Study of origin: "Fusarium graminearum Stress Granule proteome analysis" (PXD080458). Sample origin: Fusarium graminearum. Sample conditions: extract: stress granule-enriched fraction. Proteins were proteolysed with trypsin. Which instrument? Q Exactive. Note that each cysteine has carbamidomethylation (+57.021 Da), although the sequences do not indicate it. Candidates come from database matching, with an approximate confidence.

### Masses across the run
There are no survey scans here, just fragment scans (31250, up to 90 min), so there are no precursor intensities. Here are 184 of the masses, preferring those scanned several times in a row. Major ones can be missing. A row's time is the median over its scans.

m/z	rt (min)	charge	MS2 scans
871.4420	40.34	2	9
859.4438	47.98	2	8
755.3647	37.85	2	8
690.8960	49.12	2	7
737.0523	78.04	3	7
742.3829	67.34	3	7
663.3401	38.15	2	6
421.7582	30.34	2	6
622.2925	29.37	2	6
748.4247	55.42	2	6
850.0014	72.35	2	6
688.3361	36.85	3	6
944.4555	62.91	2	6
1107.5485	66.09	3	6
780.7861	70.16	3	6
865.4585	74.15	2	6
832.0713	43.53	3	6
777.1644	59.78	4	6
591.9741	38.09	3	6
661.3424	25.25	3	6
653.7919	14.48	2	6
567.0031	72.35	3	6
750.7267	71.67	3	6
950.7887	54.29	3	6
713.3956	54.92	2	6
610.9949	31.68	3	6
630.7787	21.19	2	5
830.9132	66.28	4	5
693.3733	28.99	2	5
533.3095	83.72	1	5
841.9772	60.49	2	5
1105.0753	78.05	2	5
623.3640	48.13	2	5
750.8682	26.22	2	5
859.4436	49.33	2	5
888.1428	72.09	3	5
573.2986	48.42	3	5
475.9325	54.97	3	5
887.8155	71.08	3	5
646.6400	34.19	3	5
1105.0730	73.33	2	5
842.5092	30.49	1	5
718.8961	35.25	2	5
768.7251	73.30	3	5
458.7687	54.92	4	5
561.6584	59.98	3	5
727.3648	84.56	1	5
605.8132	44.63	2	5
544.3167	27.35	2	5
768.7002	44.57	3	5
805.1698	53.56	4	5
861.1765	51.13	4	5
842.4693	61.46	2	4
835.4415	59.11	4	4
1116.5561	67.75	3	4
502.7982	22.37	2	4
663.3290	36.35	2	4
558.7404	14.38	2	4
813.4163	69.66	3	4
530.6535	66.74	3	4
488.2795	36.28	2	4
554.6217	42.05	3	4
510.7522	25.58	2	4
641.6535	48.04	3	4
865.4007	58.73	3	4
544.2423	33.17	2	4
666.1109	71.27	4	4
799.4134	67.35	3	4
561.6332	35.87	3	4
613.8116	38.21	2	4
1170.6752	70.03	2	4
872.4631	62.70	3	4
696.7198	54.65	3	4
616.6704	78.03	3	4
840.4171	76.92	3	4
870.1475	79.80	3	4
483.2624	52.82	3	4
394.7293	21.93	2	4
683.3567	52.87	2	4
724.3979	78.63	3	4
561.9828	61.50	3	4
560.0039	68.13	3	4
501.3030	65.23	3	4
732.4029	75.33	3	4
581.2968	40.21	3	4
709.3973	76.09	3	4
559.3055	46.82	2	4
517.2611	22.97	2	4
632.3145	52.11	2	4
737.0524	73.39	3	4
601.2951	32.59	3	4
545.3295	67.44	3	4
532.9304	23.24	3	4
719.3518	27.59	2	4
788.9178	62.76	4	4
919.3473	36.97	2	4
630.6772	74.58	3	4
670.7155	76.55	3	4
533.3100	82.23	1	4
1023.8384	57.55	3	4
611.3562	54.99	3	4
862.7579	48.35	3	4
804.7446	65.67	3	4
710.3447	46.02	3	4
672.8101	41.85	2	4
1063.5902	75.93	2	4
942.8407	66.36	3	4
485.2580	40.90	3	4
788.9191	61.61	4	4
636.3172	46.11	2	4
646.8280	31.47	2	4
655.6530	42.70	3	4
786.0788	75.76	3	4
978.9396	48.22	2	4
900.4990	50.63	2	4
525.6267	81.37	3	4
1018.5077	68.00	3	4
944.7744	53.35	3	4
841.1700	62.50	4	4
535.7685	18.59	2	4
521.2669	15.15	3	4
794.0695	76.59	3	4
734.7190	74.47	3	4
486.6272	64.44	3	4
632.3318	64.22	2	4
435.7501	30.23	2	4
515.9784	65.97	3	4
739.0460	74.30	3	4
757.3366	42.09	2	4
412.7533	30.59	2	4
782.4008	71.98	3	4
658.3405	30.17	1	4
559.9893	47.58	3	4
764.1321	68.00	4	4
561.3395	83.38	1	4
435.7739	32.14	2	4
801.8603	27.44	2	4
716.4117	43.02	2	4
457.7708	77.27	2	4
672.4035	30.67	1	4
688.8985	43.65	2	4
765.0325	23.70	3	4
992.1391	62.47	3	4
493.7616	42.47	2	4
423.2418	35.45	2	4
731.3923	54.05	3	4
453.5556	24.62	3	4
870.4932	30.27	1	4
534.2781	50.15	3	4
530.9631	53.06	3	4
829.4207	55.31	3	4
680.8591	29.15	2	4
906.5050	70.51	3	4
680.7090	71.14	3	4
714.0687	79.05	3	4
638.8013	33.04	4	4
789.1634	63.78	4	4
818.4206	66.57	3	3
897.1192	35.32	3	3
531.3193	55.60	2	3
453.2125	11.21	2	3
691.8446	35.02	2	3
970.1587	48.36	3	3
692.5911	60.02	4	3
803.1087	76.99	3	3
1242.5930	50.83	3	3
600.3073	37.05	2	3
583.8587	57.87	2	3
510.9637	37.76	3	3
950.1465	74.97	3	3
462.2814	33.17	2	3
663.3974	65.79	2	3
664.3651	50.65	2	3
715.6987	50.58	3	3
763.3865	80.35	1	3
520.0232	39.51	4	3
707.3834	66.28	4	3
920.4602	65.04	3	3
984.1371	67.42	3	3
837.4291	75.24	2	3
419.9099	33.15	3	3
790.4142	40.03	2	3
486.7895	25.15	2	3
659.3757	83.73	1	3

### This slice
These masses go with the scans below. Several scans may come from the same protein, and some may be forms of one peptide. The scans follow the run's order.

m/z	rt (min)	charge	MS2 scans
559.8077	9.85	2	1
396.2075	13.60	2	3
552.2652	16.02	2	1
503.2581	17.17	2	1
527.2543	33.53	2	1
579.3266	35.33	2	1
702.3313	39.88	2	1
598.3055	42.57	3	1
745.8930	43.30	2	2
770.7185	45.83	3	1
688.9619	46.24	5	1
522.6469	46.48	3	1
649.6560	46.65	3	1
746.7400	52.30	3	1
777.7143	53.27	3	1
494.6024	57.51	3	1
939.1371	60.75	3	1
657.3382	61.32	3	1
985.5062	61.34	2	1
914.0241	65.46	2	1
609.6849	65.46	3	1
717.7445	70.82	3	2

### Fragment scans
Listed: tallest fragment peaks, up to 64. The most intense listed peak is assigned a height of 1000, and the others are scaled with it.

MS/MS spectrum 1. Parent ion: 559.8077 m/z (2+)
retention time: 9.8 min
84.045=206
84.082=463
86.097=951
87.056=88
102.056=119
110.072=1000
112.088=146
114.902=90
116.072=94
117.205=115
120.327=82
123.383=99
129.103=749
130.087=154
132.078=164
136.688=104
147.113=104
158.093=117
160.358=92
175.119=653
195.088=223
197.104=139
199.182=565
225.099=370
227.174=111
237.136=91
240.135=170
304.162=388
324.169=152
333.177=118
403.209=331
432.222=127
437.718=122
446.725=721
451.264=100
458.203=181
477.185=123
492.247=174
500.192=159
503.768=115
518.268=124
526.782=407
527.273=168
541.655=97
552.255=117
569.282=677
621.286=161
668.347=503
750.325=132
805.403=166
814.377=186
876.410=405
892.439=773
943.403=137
Peak identities: 84.045 imm. E-18; 86.097 imm. L/I; 102.056 imm. E; 110.072 imm. H; 112.088 imm. R-17; 158.093 y1-17; 175.119 y1; 197.104 SH-28 internal; 199.182 a2; 225.099 SH internal; 227.174 b2; 237.136 HV internal; 304.162 y2; 324.169 SHV internal; 403.209 y6^2; 432.222 y3; 437.718 y7-18^2; 446.725 y7^2; 451.264 b4; 552.255 y4-17; 569.282 y4; 668.347 y5; 805.403 y6; 892.439 y7
Proposed sequence: IISHVHQER [high]

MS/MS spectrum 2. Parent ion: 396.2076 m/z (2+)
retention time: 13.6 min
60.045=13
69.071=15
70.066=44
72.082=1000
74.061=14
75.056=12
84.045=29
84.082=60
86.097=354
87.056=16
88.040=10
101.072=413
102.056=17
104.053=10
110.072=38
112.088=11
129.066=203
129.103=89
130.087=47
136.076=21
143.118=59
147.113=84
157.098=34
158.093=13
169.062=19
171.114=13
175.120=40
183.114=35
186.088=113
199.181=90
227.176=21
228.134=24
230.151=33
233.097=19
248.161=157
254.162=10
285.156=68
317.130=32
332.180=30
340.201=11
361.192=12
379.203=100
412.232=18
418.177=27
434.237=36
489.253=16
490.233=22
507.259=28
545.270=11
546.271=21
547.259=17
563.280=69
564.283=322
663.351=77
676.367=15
Peak identities: 72.082 imm. V; 74.061 imm. T; 84.045 imm. Q-17; 84.082 imm. K-17; 101.072 a2; 104.053 imm. M; 129.066 b2; 129.103 y1-18; 130.087 y1-17; 143.118 AV-28 internal; 147.113 y1; 157.098 VG internal; 158.093 GQ-28 internal; 171.114 AV internal; 186.088 GQ internal; 228.134 b3; 230.151 y2-18; 233.097 MT internal; 248.161 y2; 285.156 b4; 317.130 GQM internal; 332.180 y6^2; 361.192 y3-18; 379.203 y3; 418.177 GQMT internal; 489.253 y4-18; 490.233 y4-17; 507.259 y4; 546.271 y5-18; 547.259 y5-17; 564.283 y5; 663.351 y6
Proposed sequence: GAVGQMTK [high]

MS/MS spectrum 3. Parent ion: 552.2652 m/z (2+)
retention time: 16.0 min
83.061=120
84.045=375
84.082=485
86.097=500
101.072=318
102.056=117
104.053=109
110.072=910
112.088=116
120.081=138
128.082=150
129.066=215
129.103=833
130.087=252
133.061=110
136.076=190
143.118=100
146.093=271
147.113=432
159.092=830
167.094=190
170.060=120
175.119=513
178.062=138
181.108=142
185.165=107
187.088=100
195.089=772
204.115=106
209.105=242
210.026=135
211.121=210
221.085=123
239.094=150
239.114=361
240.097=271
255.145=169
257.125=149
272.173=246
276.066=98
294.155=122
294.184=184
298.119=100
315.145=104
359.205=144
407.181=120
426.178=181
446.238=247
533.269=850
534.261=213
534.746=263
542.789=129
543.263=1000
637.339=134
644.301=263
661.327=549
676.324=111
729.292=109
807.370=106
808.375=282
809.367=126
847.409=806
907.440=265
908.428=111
Peak identities: 84.045 imm. Q-17; 101.072 a1; 112.088 imm. R-17; 159.092 imm. W; 175.119 y1; 239.114 b2-18; 240.097 b2-17; 255.145 y2-17; 257.125 b2; 272.173 y2; 359.205 y3; 426.178 b3-17; 446.238 y4; 533.269 y5; 543.263 parent-18^2; 644.301 y6-17; 661.327 y6; 847.409 y7
Proposed sequence: QQWQSSSPR [high]

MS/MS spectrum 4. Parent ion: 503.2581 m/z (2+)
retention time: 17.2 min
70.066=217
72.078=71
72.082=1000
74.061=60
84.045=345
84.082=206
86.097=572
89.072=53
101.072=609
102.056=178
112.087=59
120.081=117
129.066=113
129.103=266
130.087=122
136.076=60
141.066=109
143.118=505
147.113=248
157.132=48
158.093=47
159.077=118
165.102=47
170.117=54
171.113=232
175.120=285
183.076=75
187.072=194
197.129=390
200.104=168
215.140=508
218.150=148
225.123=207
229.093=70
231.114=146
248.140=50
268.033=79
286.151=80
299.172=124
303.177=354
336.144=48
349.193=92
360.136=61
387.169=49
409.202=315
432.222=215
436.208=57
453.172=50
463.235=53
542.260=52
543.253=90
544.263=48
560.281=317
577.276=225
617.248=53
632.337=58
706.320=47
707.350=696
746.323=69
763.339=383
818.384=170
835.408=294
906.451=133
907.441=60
Peak identities: 72.082 imm. V; 84.045 imm. E-18; 101.072 imm. Q; 102.056 imm. E; 112.087 imm. R-17; 120.081 imm. F; 143.118 a2; 158.093 y1-17; 171.113 b2; 175.120 y1; 200.104 AQ internal; 286.151 y2-17; 299.172 b3; 303.177 y2; 409.202 y6-18^2; 432.222 y3; 543.253 y4-17; 560.281 y4; 707.350 y5; 818.384 y6-17; 835.408 y6; 906.451 y7
Proposed sequence: VAQFQEQR [high]

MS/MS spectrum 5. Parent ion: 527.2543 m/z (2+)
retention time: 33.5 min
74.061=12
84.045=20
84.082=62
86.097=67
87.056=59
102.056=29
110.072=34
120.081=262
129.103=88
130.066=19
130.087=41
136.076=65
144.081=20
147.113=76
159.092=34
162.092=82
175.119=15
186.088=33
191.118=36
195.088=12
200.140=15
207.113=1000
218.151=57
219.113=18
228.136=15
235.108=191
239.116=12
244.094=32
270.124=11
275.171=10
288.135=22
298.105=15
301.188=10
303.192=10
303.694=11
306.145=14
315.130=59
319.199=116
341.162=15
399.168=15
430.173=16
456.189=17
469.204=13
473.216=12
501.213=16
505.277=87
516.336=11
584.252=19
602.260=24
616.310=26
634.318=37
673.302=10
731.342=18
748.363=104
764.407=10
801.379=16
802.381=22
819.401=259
Peak identities: 74.061 imm. T; 84.045 imm. E-18; 84.082 imm. K-17; 87.056 imm. N; 102.056 imm. E; 120.081 imm. F; 129.103 y1-18; 130.087 y1-17; 147.113 y1; 159.092 imm. W; 186.088 AN internal; 191.118 FA-28 internal; 200.140 y2-18; 207.113 a2; 218.151 y2; 219.113 FA internal; 235.108 b2; 244.094 NE internal; 288.135 b3-18; 301.188 y3-18; 306.145 b3; 315.130 ANE internal; 319.199 y3; 430.173 NEW internal; 501.213 ANEW internal; 505.277 y4; 616.310 y5-18; 634.318 y5; 731.342 y6-17; 748.363 y6; 802.381 y7-17; 819.401 y7
Proposed sequence: SFANEWTAK [high]

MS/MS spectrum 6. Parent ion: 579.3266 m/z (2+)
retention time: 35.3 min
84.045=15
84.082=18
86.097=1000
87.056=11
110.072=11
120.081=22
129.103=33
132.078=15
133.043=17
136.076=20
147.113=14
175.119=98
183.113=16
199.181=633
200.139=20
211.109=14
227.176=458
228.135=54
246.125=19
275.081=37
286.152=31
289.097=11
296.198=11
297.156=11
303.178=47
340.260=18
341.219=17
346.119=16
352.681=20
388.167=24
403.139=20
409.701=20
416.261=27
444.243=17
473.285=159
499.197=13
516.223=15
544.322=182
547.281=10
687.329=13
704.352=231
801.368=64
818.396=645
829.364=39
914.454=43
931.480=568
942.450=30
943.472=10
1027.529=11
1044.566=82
Peak identities: 84.045 imm. Q-17; 86.097 imm. L/I; 87.056 imm. N; 133.043 imm. C(cam); 175.119 y1; 199.181 a2; 200.139 IN-28 internal; 227.176 b2; 228.135 IN internal; 275.081 NC internal; 286.152 y2-17; 289.097 CAG internal; 303.178 y2; 340.260 b3; 341.219 LIN internal; 346.119 NCA internal; 352.681 y6^2; 388.167 INC internal; 403.139 NCAG internal; 409.701 y7^2; 416.261 y3; 473.285 y4; 544.322 y5; 687.329 y6-17; 704.352 y6; 801.368 y7-17; 818.396 y7; 914.454 y8-17; 931.480 y8; 1027.529 y9-17; 1044.566 y9
Proposed sequence: ILINCAGIQR [high]

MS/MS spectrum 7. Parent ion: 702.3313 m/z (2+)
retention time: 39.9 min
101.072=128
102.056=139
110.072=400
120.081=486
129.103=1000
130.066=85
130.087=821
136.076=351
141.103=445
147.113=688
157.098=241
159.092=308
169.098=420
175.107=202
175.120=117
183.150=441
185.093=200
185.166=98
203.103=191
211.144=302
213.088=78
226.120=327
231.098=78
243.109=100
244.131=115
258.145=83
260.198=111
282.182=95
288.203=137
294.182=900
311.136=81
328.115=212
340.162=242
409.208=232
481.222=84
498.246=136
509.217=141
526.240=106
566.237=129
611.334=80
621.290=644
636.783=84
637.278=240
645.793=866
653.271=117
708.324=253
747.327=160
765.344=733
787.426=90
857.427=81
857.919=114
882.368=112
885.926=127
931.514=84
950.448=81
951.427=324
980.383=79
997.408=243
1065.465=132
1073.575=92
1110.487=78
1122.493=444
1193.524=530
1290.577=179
Peak identities: 120.081 imm. F; 129.103 y1-18; 130.087 y1-17; 141.103 PA-28 internal; 147.113 y1; 157.098 SP-28 internal; 159.092 imm. W; 169.098 PA internal; 183.150 a2; 185.093 SP internal; 211.144 b2; 213.088 PD internal; 226.120 PAG internal; 243.109 AGN internal; 282.182 b3; 294.182 y2; 328.115 PDD internal; 340.162 PAGN internal; 409.208 y3; 526.240 PAGNW internal; 621.290 y5; 636.783 y12-18^2; 637.278 y12-17^2; 645.793 y12^2; 708.324 y6; 747.327 y7-18; 765.344 y7; 951.427 y8; 1065.465 y9; 1110.487 b11; 1122.493 y10; 1193.524 y11; 1290.577 y12
Proposed sequence: IPAGNWGSPDDFK [high]

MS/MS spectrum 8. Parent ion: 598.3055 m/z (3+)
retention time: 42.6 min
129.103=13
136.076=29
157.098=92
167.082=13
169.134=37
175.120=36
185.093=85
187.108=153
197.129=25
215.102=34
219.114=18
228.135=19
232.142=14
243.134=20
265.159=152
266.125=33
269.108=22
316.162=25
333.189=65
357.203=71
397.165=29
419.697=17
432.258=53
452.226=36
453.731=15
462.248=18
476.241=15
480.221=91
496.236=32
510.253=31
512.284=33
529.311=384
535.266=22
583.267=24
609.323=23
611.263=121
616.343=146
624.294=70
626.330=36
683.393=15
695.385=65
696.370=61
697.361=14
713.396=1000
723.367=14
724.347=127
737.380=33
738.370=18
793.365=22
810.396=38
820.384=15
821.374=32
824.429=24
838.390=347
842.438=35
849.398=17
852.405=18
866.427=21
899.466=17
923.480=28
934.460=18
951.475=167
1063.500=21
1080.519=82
Peak identities: 129.103 VG-28 internal; 157.098 VG internal; 167.082 PS-18 internal; 169.134 PV-28 internal; 175.120 y1; 185.093 PS internal; 187.108 a2; 197.129 PV internal; 215.102 b2; 228.135 LN internal; 232.142 y2; 243.134 LE internal; 265.159 y5^2; 266.125 GAH internal; 269.108 HM internal; 316.162 y3-17; 333.189 y3; 357.203 y7^2; 397.165 GAHM internal; 419.697 b8^2; 432.258 y4; 452.226 a5; 476.241 b9^2; 480.221 b5; 496.236 HMLN internal; 512.284 y5-17; 529.311 y5; 583.267 a6; 611.263 b6; 616.343 y6; 624.294 b12-17^2; 695.385 y7-18; 696.370 y7-17; 713.396 y7; 724.347 b7; 810.396 a8; 820.384 b8-18; 824.429 y8-18; 838.390 b8; 842.438 y8; 923.480 a9; 951.475 b9; 1063.500 b10-17; 1080.519 b10
Proposed sequence: DVGAHMLNLEPSPVTGR [high]

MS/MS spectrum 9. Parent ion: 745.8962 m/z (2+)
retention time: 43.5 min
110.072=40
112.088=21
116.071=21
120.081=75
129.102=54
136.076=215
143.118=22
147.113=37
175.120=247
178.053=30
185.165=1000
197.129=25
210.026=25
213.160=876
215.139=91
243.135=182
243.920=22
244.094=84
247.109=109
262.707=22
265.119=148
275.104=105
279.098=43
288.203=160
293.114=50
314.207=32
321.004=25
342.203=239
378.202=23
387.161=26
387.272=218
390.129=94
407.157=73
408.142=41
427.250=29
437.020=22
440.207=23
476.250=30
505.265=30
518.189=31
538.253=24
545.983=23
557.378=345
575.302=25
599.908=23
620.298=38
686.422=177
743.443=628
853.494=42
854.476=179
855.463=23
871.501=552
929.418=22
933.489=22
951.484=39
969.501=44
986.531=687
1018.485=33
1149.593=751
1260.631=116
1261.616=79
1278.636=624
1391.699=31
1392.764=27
Peak identities: 112.088 imm. R-17; 136.076 imm. Y; 175.120 y1; 185.165 a2; 213.160 b2; 215.139 LE-28 internal; 243.135 LE internal; 244.094 DQ internal; 265.119 EY-28 internal; 275.104 EY-18 internal; 279.098 YD internal; 288.203 y2; 293.114 EY internal; 314.207 a3; 342.203 b3; 387.272 y3; 390.129 EYD-18 internal; 407.157 YDQ internal; 408.142 EYD internal; 427.250 y8-18^2; 505.265 b4; 557.378 y5; 575.302 y10^2; 620.298 b5; 686.422 y6; 743.443 y7; 853.494 y8-18; 854.476 y8-17; 871.501 y8; 969.501 y9-17; 986.531 y9; 1149.593 y10; 1260.631 y11-18; 1261.616 y11-17; 1278.636 y11
Proposed sequence: VLEYDQGEGIVLR [high]

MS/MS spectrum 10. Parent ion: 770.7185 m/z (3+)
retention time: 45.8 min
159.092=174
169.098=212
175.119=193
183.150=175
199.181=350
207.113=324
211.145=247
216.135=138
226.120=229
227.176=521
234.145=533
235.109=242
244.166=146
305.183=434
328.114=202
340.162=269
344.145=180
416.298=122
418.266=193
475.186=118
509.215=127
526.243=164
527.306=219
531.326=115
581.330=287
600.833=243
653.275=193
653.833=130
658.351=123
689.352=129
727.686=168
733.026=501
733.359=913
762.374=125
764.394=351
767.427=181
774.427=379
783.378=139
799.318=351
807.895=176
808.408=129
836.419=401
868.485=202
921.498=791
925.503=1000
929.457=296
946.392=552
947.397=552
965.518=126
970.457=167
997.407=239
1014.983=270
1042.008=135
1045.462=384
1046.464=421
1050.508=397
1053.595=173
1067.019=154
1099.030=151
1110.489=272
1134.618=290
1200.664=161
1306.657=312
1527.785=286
Compared with scan 7, the neutral mass is about 906.49 Da heavier. Recurring here: scan 7's b2 and b11. Moved by the same mass, divided by the ion's charge: that scan's y1 to 1053.595 (y10 here), y2 to 1200.664 (y11 here), y5 to 1527.785 (y14 here), y12^2 to 1099.030 (y21^2 here).
Peak identities: 159.092 imm. W; 169.098 PA internal; 183.150 a2; 211.145 b2; 216.135 y2-18; 226.120 PAG internal; 234.145 y2; 305.183 y3; 328.114 PDD internal; 340.162 PAGN internal; 418.266 y4; 475.186 PDDF internal; 526.243 PAGNW internal; 527.306 y10^2; 581.330 y5; 600.833 y11^2; 658.351 y12^2; 733.026 y21^3; 733.359 y21^3+i; 764.394 y14^2; 767.427 y7; 783.378 b8; 807.895 y15^2; 836.419 y16^2; 868.485 y8; 925.503 y9; 929.457 y17^2; 1014.983 y19^2; 1042.008 y20-17^2; 1050.508 y20^2; 1053.595 y10; 1099.030 y21^2; 1110.489 b11; 1200.664 y11; 1527.785 y14
Proposed sequence: IPAGNWGSPDDFKGTSVYLASK [high]

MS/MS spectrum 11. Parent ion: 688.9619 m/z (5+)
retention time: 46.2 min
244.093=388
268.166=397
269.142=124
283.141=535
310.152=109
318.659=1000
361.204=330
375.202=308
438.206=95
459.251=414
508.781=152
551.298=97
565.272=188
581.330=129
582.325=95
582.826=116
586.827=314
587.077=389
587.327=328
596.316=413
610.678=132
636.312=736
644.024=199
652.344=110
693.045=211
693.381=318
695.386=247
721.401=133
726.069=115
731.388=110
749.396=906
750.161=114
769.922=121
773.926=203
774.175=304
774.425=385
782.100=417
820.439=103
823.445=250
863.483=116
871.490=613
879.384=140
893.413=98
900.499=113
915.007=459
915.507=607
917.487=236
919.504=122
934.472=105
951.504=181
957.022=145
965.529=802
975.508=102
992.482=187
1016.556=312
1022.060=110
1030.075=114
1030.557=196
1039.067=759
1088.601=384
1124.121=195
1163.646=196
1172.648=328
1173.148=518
Peak identities: -
Proposed sequence: unknown

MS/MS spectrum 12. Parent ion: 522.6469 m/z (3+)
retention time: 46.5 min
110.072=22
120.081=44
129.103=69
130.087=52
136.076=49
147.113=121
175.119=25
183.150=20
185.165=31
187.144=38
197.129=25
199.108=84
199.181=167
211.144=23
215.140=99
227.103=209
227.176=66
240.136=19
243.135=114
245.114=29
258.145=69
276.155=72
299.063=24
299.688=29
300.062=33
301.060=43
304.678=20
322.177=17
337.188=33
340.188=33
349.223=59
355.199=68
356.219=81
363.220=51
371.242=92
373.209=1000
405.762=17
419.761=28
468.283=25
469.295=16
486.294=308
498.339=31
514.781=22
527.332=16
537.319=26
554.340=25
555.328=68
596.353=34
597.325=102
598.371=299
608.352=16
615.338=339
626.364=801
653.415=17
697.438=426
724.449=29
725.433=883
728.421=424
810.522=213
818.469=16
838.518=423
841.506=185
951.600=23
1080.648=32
Peak identities: 129.103 y1-18; 130.087 y1-17; 147.113 y1; 183.150 LP-28 internal; 187.144 a2; 197.129 b2-18; 199.108 PE-28 internal; 199.181 LI-28 internal; 211.144 LP internal; 215.140 b2; 227.103 PE internal; 227.176 LI internal; 243.135 IE internal; 258.145 y2-18; 276.155 y2; 304.678 b6-18^2; 322.177 ELP-18 internal; 340.188 ELP internal; 355.199 y3-18; 356.219 LIE internal; 363.220 b7^2; 371.242 b3; 373.209 y3; 419.761 b8^2; 468.283 y4-18; 486.294 y4; 527.332 a5; 537.319 b5-18; 555.328 b5; 597.325 y5-18; 598.371 a6; 608.352 b6-18; 615.338 y5; 626.364 b6; 697.438 a7; 725.433 b7; 728.421 y6; 810.522 a8; 838.518 b8; 841.506 y7; 951.600 b9; 1080.648 b10
Proposed sequence: TLRPSAVLIELPEK [high]

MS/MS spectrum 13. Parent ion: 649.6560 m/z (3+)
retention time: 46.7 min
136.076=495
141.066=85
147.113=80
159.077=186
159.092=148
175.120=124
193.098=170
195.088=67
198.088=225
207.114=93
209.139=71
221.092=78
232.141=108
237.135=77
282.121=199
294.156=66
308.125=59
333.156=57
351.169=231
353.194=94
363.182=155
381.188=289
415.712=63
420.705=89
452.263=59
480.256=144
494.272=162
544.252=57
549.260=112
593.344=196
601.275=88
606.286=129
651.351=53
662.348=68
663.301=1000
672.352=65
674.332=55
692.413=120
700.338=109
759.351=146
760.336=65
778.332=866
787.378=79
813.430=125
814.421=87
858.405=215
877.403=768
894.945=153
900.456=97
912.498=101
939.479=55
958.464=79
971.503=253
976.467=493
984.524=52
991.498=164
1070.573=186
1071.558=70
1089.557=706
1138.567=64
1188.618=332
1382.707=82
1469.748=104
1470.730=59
Peak identities: 136.076 imm. Y; 141.066 b2-18; 159.077 b2; 159.092 imm. W; 175.120 y1; 193.098 GY-28 internal; 195.088 GH internal; 198.088 b3-18; 209.139 HV-28 internal; 221.092 GY internal; 232.141 y2; 237.135 HV internal; 282.121 SGH internal; 294.156 GHV internal; 308.125 SGY internal; 363.182 y3; 381.188 VSGH internal; 420.705 b9-18^2; 549.260 y4; 606.286 y5; 662.348 b14-18^2; 663.301 y6; 759.351 b8; 778.332 y7; 858.405 b9; 877.403 y8; 894.945 y17^2; 958.464 y9-18; 971.503 b10; 976.467 y9; 1070.573 b11; 1071.558 y10-18; 1089.557 y10; 1188.618 y11; 1382.707 y13; 1469.748 y14
Proposed sequence: ASGYVSGHVLVVDGGWMGR [high]

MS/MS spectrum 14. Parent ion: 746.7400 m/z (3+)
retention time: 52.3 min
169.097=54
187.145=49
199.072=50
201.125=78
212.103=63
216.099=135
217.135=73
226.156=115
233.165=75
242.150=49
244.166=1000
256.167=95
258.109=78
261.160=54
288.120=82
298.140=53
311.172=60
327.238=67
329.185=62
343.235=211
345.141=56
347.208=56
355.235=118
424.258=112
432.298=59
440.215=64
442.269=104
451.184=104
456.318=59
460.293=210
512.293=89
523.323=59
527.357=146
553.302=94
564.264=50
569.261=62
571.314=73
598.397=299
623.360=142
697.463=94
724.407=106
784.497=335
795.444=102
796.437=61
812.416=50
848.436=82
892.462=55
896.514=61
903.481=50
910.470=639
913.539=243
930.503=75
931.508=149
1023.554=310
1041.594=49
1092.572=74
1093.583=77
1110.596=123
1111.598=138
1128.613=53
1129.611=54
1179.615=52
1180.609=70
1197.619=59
Peak identities: 201.125 LS internal; 216.099 SQ internal; 226.156 y2-18; 233.165 FI-28 internal; 242.150 VAA internal; 244.166 y2; 256.167 AAL internal; 258.109 QE internal; 261.160 FI internal; 288.120 TAD internal; 329.185 SVAA internal; 343.235 y3; 345.141 SQE internal; 347.208 b3; 355.235 VAAL internal; 432.298 a4; 451.184 YTAD internal; 456.318 y4; 460.293 b4; 512.293 y10-18^2; 527.357 y5; 598.397 y6; 623.360 b5; 697.463 y7; 724.407 b6; 784.497 y8; 795.444 b7; 892.462 b8-18; 896.514 y9-17; 910.470 b8; 913.539 y9; 1023.554 b9; 1041.594 y10; 1092.572 b10-18; 1093.583 b10-18+i; 1110.596 b10; 1111.598 y11-17; 1179.615 b11-18; 1180.609 b11-18+i; 1197.619 b11
Proposed sequence: KAFIYTADLSSQESVAALVPK [high]

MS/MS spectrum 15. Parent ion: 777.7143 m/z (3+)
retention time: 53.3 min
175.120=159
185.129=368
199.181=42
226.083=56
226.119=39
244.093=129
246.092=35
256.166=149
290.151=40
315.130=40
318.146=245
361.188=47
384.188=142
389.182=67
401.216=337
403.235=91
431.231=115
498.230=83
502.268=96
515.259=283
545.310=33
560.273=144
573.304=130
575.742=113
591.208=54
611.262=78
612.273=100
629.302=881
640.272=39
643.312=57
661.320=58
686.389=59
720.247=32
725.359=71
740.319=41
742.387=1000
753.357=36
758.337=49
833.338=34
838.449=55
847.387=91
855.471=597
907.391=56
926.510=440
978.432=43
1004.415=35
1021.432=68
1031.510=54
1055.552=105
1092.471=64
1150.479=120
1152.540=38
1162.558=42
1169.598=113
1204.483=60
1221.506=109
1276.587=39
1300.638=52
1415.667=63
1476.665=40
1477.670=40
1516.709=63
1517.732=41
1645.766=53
Peak identities: 175.120 y1; 185.129 b2; 226.083 NE-18 internal; 226.119 APG internal; 244.093 NE internal; 246.092 MN internal; 256.166 b3; 315.130 NEA internal; 318.146 PGY internal; 384.188 y3-17; 389.182 APGY internal; 401.216 y3; 431.231 PGYI internal; 498.230 y4-17; 515.259 y4; 545.310 a6; 560.273 PGYIE internal; 573.304 b6; 612.273 y5-17; 629.302 y5; 661.320 PGYIET internal; 686.389 b7; 725.359 y6-17; 742.387 y6; 838.449 y7-17; 855.471 y7; 926.510 y8; 1031.510 b10; 1055.552 y9; 1162.558 b11; 1169.598 y10; 1276.587 b12; 1300.638 y11; 1415.667 y12; 1476.665 b14; 1477.670 b14+i; 1516.709 y13; 1645.766 y14
Proposed sequence: AIAPGYIETDMNEALLNNPER [high]

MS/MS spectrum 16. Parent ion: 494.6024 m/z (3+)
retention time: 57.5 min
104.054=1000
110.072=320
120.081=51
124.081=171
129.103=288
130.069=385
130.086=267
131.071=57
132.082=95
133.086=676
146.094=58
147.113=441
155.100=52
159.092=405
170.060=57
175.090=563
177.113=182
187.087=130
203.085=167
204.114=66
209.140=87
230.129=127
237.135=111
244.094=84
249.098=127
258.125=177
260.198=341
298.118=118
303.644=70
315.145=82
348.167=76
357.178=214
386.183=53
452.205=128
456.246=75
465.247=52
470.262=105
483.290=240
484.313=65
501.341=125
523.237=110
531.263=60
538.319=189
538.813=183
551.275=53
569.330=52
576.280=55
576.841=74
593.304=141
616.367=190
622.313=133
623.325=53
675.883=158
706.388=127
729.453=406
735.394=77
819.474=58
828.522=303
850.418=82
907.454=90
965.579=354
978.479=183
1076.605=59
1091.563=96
Peak identities: 104.054 imm. M; 110.072 imm. H; 129.103 y1-18; 130.086 y1-17; 147.113 y1; 159.092 imm. W; 175.090 a2; 203.085 b2; 209.140 HV-28 internal; 230.129 AW-28 internal; 237.135 HV internal; 244.094 DQ internal; 258.125 AW internal; 260.198 y2; 315.145 WQ internal; 357.178 IDQ internal; 386.183 AWQ internal; 452.205 WQH internal; 456.246 VIDQ internal; 465.247 HVID internal; 470.262 IDQI internal; 483.290 y8^2; 484.313 y4-17; 501.341 y4; 538.319 y9-18^2; 538.813 y9-17^2; 551.275 WQHV internal; 616.367 y5; 675.883 y11^2; 729.453 y6; 828.522 y7; 965.579 y8; 1076.605 y9-17
Proposed sequence: MAWQHVIDQIIK [high]

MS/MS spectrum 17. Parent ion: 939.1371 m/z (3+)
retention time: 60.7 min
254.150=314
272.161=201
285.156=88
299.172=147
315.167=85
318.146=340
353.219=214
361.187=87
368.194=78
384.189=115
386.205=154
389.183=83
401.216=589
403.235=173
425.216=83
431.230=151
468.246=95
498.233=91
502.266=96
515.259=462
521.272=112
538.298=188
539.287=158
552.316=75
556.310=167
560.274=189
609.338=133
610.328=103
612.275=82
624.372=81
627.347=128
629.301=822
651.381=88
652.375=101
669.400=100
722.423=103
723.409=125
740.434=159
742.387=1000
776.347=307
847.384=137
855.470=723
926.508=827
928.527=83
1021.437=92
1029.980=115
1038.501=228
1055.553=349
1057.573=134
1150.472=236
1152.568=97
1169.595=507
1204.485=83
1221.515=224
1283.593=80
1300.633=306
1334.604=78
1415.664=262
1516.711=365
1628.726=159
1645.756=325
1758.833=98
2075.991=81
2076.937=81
Against scan 15, this peptide measures about 484.27 Da heavier. Shared peaks include that scan's y7, y8, y9, y10, y11, y12, y13 and y14. Shifted by that mass: that scan's b2 to 669.400 (b7 here), b3 to 740.434 (b8 here), b6 to 1057.573 (b11 here).
Peak identities: 254.150 b3-18; 272.161 b3; 285.156 VNA internal; 299.172 NAI internal; 315.167 TVN internal; 318.146 PGY internal; 353.219 b4-18; 384.189 y3-17; 386.205 TVNA internal; 389.183 APGY internal; 401.216 y3; 431.230 PGYI internal; 468.246 b5-17; 498.233 y4-17; 515.259 y4; 538.298 b6-18; 539.287 b6-17; 556.310 b6; 560.274 PGYIE internal; 612.275 y5-17; 629.301 y5; 651.381 b7-18; 652.375 b7-17; 669.400 b7; 722.423 b8-18; 723.409 b8-17; 740.434 b8; 742.387 y6; 855.470 y7; 926.508 y8; 1029.980 y18-17^2; 1038.501 y18^2; 1055.553 y9; 1057.573 b11; 1152.568 y10-17; 1169.595 y10; 1300.633 y11; 1415.664 y12; 1516.711 y13; 1628.726 y14-17; 1645.756 y14; 1758.833 y15; 2075.991 y18
Proposed sequence: GITVNAIAPGYIETDMNEALLNNPER [high]

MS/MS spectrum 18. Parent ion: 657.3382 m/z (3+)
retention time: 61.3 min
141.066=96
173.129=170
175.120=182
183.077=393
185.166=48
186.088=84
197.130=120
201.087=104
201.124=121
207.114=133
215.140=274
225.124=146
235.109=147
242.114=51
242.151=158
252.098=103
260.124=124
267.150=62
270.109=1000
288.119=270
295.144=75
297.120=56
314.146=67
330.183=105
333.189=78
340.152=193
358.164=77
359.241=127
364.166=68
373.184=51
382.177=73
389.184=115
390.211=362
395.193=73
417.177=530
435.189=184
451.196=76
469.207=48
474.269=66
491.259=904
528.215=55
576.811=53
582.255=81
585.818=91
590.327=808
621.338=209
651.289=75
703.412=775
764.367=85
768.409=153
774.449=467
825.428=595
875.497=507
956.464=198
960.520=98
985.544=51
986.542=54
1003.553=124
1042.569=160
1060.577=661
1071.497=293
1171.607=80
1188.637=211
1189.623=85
Peak identities: 173.129 SL-28 internal; 175.120 y1; 183.077 b2-18; 186.088 QG internal; 201.087 b2; 201.124 SL internal; 207.114 SF-28 internal; 235.109 SF internal; 242.151 LQ internal; 260.124 a3; 267.150 FF-28 internal; 270.109 b3-18; 288.119 b3; 295.144 FF internal; 314.146 QGQ internal; 333.189 y3; 364.166 SFF-18 internal; 373.184 y4-17; 382.177 SFF internal; 390.211 y4; 417.177 b4-18; 435.189 b4; 469.207 SFFS internal; 491.259 y5; 582.255 b5; 585.818 y12-18^2; 590.327 y6; 703.412 y7; 764.367 b7-18; 768.409 y15^2; 774.449 y8; 875.497 y9; 985.544 y10-18; 986.542 y10-18+i; 1003.553 y10; 1042.569 y11-18; 1060.577 y11; 1171.607 y12-17; 1188.637 y12
Proposed sequence: (ac)-SASFFSLQGQTALVTGGTR [high]
Probable co-eluting peptide: ELDMGFFDIAR/2 at m/z 657.32, with 358.164 b3; 359.241 y3; 474.269 y4; 621.338 y5; 825.428 y7; 956.464 y8; 1071.497 y9

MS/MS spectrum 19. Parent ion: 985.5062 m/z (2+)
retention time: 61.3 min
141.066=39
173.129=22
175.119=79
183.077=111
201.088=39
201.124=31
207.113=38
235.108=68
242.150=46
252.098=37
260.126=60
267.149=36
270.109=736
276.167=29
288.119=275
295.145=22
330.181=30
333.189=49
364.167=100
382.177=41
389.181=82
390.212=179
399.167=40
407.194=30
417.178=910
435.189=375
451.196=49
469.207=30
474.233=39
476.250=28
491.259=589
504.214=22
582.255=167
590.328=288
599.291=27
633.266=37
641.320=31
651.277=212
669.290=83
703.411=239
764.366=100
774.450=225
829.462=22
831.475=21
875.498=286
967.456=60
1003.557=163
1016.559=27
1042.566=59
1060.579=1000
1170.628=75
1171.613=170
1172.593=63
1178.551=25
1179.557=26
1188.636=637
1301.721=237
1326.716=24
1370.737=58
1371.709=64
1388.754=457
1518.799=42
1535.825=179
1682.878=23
Same neutral mass as scan 18, at another charge and at about the same time. Shared peaks include that scan's y5, y6, y7, y8, y9, y10, y11 and y12.
Peak identities: 173.129 SL-28 internal; 175.119 y1; 183.077 b2-18; 201.088 b2; 201.124 SL internal; 207.113 SF-28 internal; 235.108 SF internal; 242.150 LQ internal; 260.126 a3; 267.149 FF-28 internal; 270.109 b3-18; 276.167 y2; 288.119 b3; 295.145 FF internal; 333.189 y3; 364.167 SFF-18 internal; 382.177 SFF internal; 390.212 y4; 407.194 a4; 417.178 b4-18; 435.189 b4; 469.207 SFFS internal; 474.233 y5-17; 476.250 FSLQ internal; 491.259 y5; 582.255 b5; 590.328 y6; 651.277 b6-18; 669.290 b6; 703.411 y7; 764.366 b7-18; 774.450 y8; 875.498 y9; 967.456 b9; 1003.557 y10; 1042.566 y11-18; 1060.579 y11; 1170.628 y12-18; 1171.613 y12-17; 1178.551 b11-18; 1179.557 b11-18+i; 1188.636 y12; 1301.721 y13; 1370.737 y14-18; 1388.754 y14; 1518.799 y15-17; 1535.825 y15; 1682.878 y16
Proposed sequence: (ac)-SASFFSLQGQTALVTGGTR [high]

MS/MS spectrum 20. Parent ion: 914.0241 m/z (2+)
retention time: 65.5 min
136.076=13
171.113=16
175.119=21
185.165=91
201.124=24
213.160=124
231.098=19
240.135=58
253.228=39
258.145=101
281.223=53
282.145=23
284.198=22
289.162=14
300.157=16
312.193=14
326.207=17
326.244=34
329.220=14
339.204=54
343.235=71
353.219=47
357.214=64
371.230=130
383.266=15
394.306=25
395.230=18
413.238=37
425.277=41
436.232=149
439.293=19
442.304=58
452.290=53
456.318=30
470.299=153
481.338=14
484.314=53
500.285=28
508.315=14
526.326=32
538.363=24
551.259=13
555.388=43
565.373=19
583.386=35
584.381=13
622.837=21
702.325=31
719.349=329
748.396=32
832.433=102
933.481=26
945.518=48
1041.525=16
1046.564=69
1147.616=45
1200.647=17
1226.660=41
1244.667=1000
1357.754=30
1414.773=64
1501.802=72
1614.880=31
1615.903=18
Peak identities: 171.113 GL internal; 175.119 y1; 185.165 a2; 201.124 LS internal; 213.160 b2; 240.135 LSG-18 internal; 258.145 LSG internal; 282.145 PTT-18 internal; 289.162 y2; 300.157 PTT internal; 312.193 LPT internal; 326.244 b3; 357.214 VLSG internal; 371.230 LSGL internal; 413.238 LPTT internal; 425.277 TLLP internal; 436.232 y3; 442.304 a5; 452.290 b5-18; 470.299 b5; 526.326 PTTLL internal; 551.259 y4; 555.388 a6; 565.373 b6-18; 583.386 b6; 622.837 y11^2; 702.325 y6-17; 719.349 y6; 832.433 y7; 945.518 y8; 1046.564 y9; 1147.616 y10; 1226.660 y11-18; 1244.667 y11; 1357.754 y12; 1414.773 y13; 1501.802 y14; 1614.880 y15
Proposed sequence: LVLSGLPTTLLPADFNR [high]

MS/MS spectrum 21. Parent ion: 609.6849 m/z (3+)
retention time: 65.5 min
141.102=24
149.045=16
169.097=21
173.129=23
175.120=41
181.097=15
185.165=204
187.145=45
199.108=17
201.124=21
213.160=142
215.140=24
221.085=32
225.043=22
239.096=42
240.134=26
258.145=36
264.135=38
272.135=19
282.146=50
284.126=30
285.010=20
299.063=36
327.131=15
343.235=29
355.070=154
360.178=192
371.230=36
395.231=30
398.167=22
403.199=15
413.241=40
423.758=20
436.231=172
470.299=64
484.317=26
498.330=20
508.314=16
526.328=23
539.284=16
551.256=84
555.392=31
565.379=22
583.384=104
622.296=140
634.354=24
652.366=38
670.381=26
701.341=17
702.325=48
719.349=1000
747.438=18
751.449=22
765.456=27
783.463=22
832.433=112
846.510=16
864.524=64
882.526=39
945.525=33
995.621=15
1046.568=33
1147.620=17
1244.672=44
The same neutral mass as scan 20, in a different charge state and at about the same time. Recurring here: that scan's y3, y4, y6, y7, y8, y9, y10 and y11.
Peak identities: 141.102 PA-28 internal; 169.097 PA internal; 173.129 LS-28 internal; 175.120 y1; 181.097 PT-18 internal; 185.165 a2; 187.145 TL-28 internal; 199.108 PT internal; 201.124 LS internal; 213.160 b2; 215.140 TL internal; 240.134 LSG-18 internal; 258.145 LSG internal; 272.135 y2-17; 284.126 PAD internal; 360.178 y6^2; 371.230 LSGL internal; 413.241 LPTT internal; 436.231 y3; 470.299 b5; 526.328 PTTLL internal; 551.256 y4; 555.392 a6; 565.379 b6-18; 583.384 b6; 622.296 y5; 670.381 y12-18^2; 701.341 y6-18; 702.325 y6-17; 719.349 y6; 832.433 y7; 864.524 b9-18; 882.526 b9; 945.525 y8; 995.621 b10; 1046.568 y9; 1147.620 y10; 1244.672 y11
Proposed sequence: LVLSGLPTTLLPADFNR [high]

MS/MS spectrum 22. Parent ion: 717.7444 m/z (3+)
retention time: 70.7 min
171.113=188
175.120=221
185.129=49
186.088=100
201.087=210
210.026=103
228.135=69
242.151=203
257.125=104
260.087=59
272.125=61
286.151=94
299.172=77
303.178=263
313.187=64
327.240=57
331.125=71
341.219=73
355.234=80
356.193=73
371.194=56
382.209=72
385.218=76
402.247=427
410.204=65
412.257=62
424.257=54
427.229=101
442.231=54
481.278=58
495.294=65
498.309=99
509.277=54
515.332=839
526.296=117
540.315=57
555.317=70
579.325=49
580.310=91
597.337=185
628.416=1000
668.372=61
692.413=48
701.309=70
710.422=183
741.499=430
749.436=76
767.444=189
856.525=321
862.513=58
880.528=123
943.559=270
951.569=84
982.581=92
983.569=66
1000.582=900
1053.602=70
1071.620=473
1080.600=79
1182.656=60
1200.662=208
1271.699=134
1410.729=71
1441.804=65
Peak identities: 171.113 b2; 175.120 y1; 185.129 AI internal; 186.088 GQ internal; 201.087 AE internal; 228.135 b3; 242.151 AVA internal; 257.125 GQA internal; 260.087 GSD internal; 272.125 AEA internal; 286.151 y2-17; 299.172 IGQ internal; 303.178 y2; 331.125 AGSD internal; 341.219 LVQ internal; 355.234 AVAI internal; 356.193 b4; 371.194 GLAE internal; 385.218 y3-17; 402.247 y3; 410.204 b5-17; 427.229 b5; 498.309 y4-17; 509.277 b6-17; 515.332 y4; 526.296 b6; 579.325 b7-18; 580.310 b7-17; 597.337 b7; 628.416 y5; 692.413 b8-18; 710.422 b8; 741.499 y6; 749.436 b9-18; 767.444 b9; 856.525 y7; 862.513 b10-18; 880.528 b10; 943.559 y8; 951.569 b11; 1000.582 y9; 1053.602 y10-18; 1071.620 y10; 1080.600 b12; 1182.656 y11-18; 1200.662 y11; 1271.699 y12; 1410.729 b16; 1441.804 y14
Proposed sequence: GIGQAVAIGLAEAGSDIILVQR [high]

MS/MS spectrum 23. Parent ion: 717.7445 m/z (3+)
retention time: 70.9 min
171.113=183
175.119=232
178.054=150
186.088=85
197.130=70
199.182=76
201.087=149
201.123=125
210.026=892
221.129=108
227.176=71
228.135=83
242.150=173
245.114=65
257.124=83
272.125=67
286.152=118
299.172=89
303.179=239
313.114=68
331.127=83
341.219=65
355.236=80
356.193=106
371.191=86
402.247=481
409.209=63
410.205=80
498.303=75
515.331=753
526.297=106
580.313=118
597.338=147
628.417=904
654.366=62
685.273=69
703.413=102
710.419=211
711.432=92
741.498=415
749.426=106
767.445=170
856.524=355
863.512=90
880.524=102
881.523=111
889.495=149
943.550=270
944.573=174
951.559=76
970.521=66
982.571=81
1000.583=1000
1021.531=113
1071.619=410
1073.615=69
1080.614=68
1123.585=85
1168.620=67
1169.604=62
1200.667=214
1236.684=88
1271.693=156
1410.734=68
Same precursor as scan 22 and at about the same time. Shared peaks include that scan's y5, y6, y7, y8, y9, y10, y11 and y12.
Peak identities: 171.113 b2; 175.119 y1; 186.088 GQ internal; 199.182 II-28 internal; 201.087 AE internal; 227.176 II internal; 228.135 b3; 242.150 AVA internal; 257.124 GQA internal; 272.125 AEA internal; 286.152 y2-17; 299.172 IGQ internal; 303.179 y2; 331.127 AGSD internal; 341.219 LVQ internal; 355.236 AVAI internal; 356.193 b4; 371.191 GLAE internal; 402.247 y3; 410.205 b5-17; 498.303 y4-17; 515.331 y4; 526.297 b6; 580.313 b7-17; 597.338 b7; 628.417 y5; 710.419 b8; 741.498 y6; 749.426 b9-18; 767.445 b9; 856.524 y7; 863.512 b10-17; 880.524 b10; 881.523 b10+i; 943.550 y8; 951.559 b11; 982.571 y9-18; 1000.583 y9; 1071.619 y10; 1080.614 b12; 1200.667 y11; 1271.693 y12; 1410.734 b16
Proposed sequence: GIGQAVAIGLAEAGSDIILVQR [high]

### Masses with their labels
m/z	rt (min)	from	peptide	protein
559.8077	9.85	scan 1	IISHVHQER	Uncharacterized protein (A0A4U9FCJ0)
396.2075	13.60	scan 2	GAVGQMTK	Ketoreductase domain-containing protein (A0A2H3H7P3)
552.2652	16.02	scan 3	QQWQSSSPR	Uncharacterized protein (A0A4U9FCJ0)
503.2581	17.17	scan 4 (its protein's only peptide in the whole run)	VAQFQEQR	SPX domain-containing protein (A0A2H3FWM0) (rests on one peptide)
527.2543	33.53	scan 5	SFANEWTAK	Ketoreductase domain-containing protein (A0A2H3H7P3)
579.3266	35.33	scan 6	ILINCAGIQR	Ketoreductase domain-containing protein (A0A2H3H7P3)
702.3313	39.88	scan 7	IPAGNWGSPDDFK	Ketoreductase domain-containing protein (A0A2H3H7P3)
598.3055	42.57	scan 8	DVGAHMLNLEPSPVTGR	Ketoreductase domain-containing protein (A0A2H3H7P3)
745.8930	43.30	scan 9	VLEYDQGEGIVLR	Uncharacterized protein (A0A4U9FCJ0)
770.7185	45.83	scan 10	IPAGNWGSPDDFKGTSVYLASK	Ketoreductase domain-containing protein (A0A2H3H7P3)
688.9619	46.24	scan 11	no label	-
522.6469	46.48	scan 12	TLRPSAVLIELPEK	Uncharacterized protein (A0A4U9FCJ0)
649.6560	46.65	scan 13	ASGYVSGHVLVVDGGWMGR	Ketoreductase domain-containing protein (A0A2H3H7P3)
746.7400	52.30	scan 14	KAFIYTADLSSQESVAALVPK	Ketoreductase domain-containing protein (A0A2H3H7P3)
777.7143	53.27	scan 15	AIAPGYIETDMNEALLNNPER	Ketoreductase domain-containing protein (A0A2H3H7P3)
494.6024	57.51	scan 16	MAWQHVIDQIIK	Uncharacterized protein (A0A4U9FCJ0)
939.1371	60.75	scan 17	GITVNAIAPGYIETDMNEALLNNPER	Ketoreductase domain-containing protein (A0A2H3H7P3)
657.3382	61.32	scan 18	(ac)-SASFFSLQGQTALVTGGTR	Ketoreductase domain-containing protein (A0A2H3H7P3)
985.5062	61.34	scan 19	(ac)-SASFFSLQGQTALVTGGTR	Ketoreductase domain-containing protein (A0A2H3H7P3)
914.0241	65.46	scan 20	LVLSGLPTTLLPADFNR	Uncharacterized protein (A0A4U9FCJ0)
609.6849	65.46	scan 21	LVLSGLPTTLLPADFNR	Uncharacterized protein (A0A4U9FCJ0)
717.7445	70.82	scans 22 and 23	GIGQAVAIGLAEAGSDIILVQR	Ketoreductase domain-containing protein (A0A2H3H7P3)

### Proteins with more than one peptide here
- Scans 1, 3, 9, 12, 16, 20 and 21: 6 peptides of Uncharacterized protein (FUG_LOCUS356196, A0A4U9FCJ0, Gibberella zeae). These scans cover residues 71-79, 90-106, 118-126, 216-227, 233-246 and 330-342 of its 352 residues.
- Scans 2, 5, 6, 7, 8, 10, 13, 14, 15, 17, 18, 19, 22 and 23: 12 peptides of Ketoreductase domain-containing protein (FUG_LOCUS251637, A0A2H3H7P3, Gibberella zeae). These scans cover residues 2-42, 59-79, 89-98, 127-143, 170-212 and 220-260 of its 260 residues.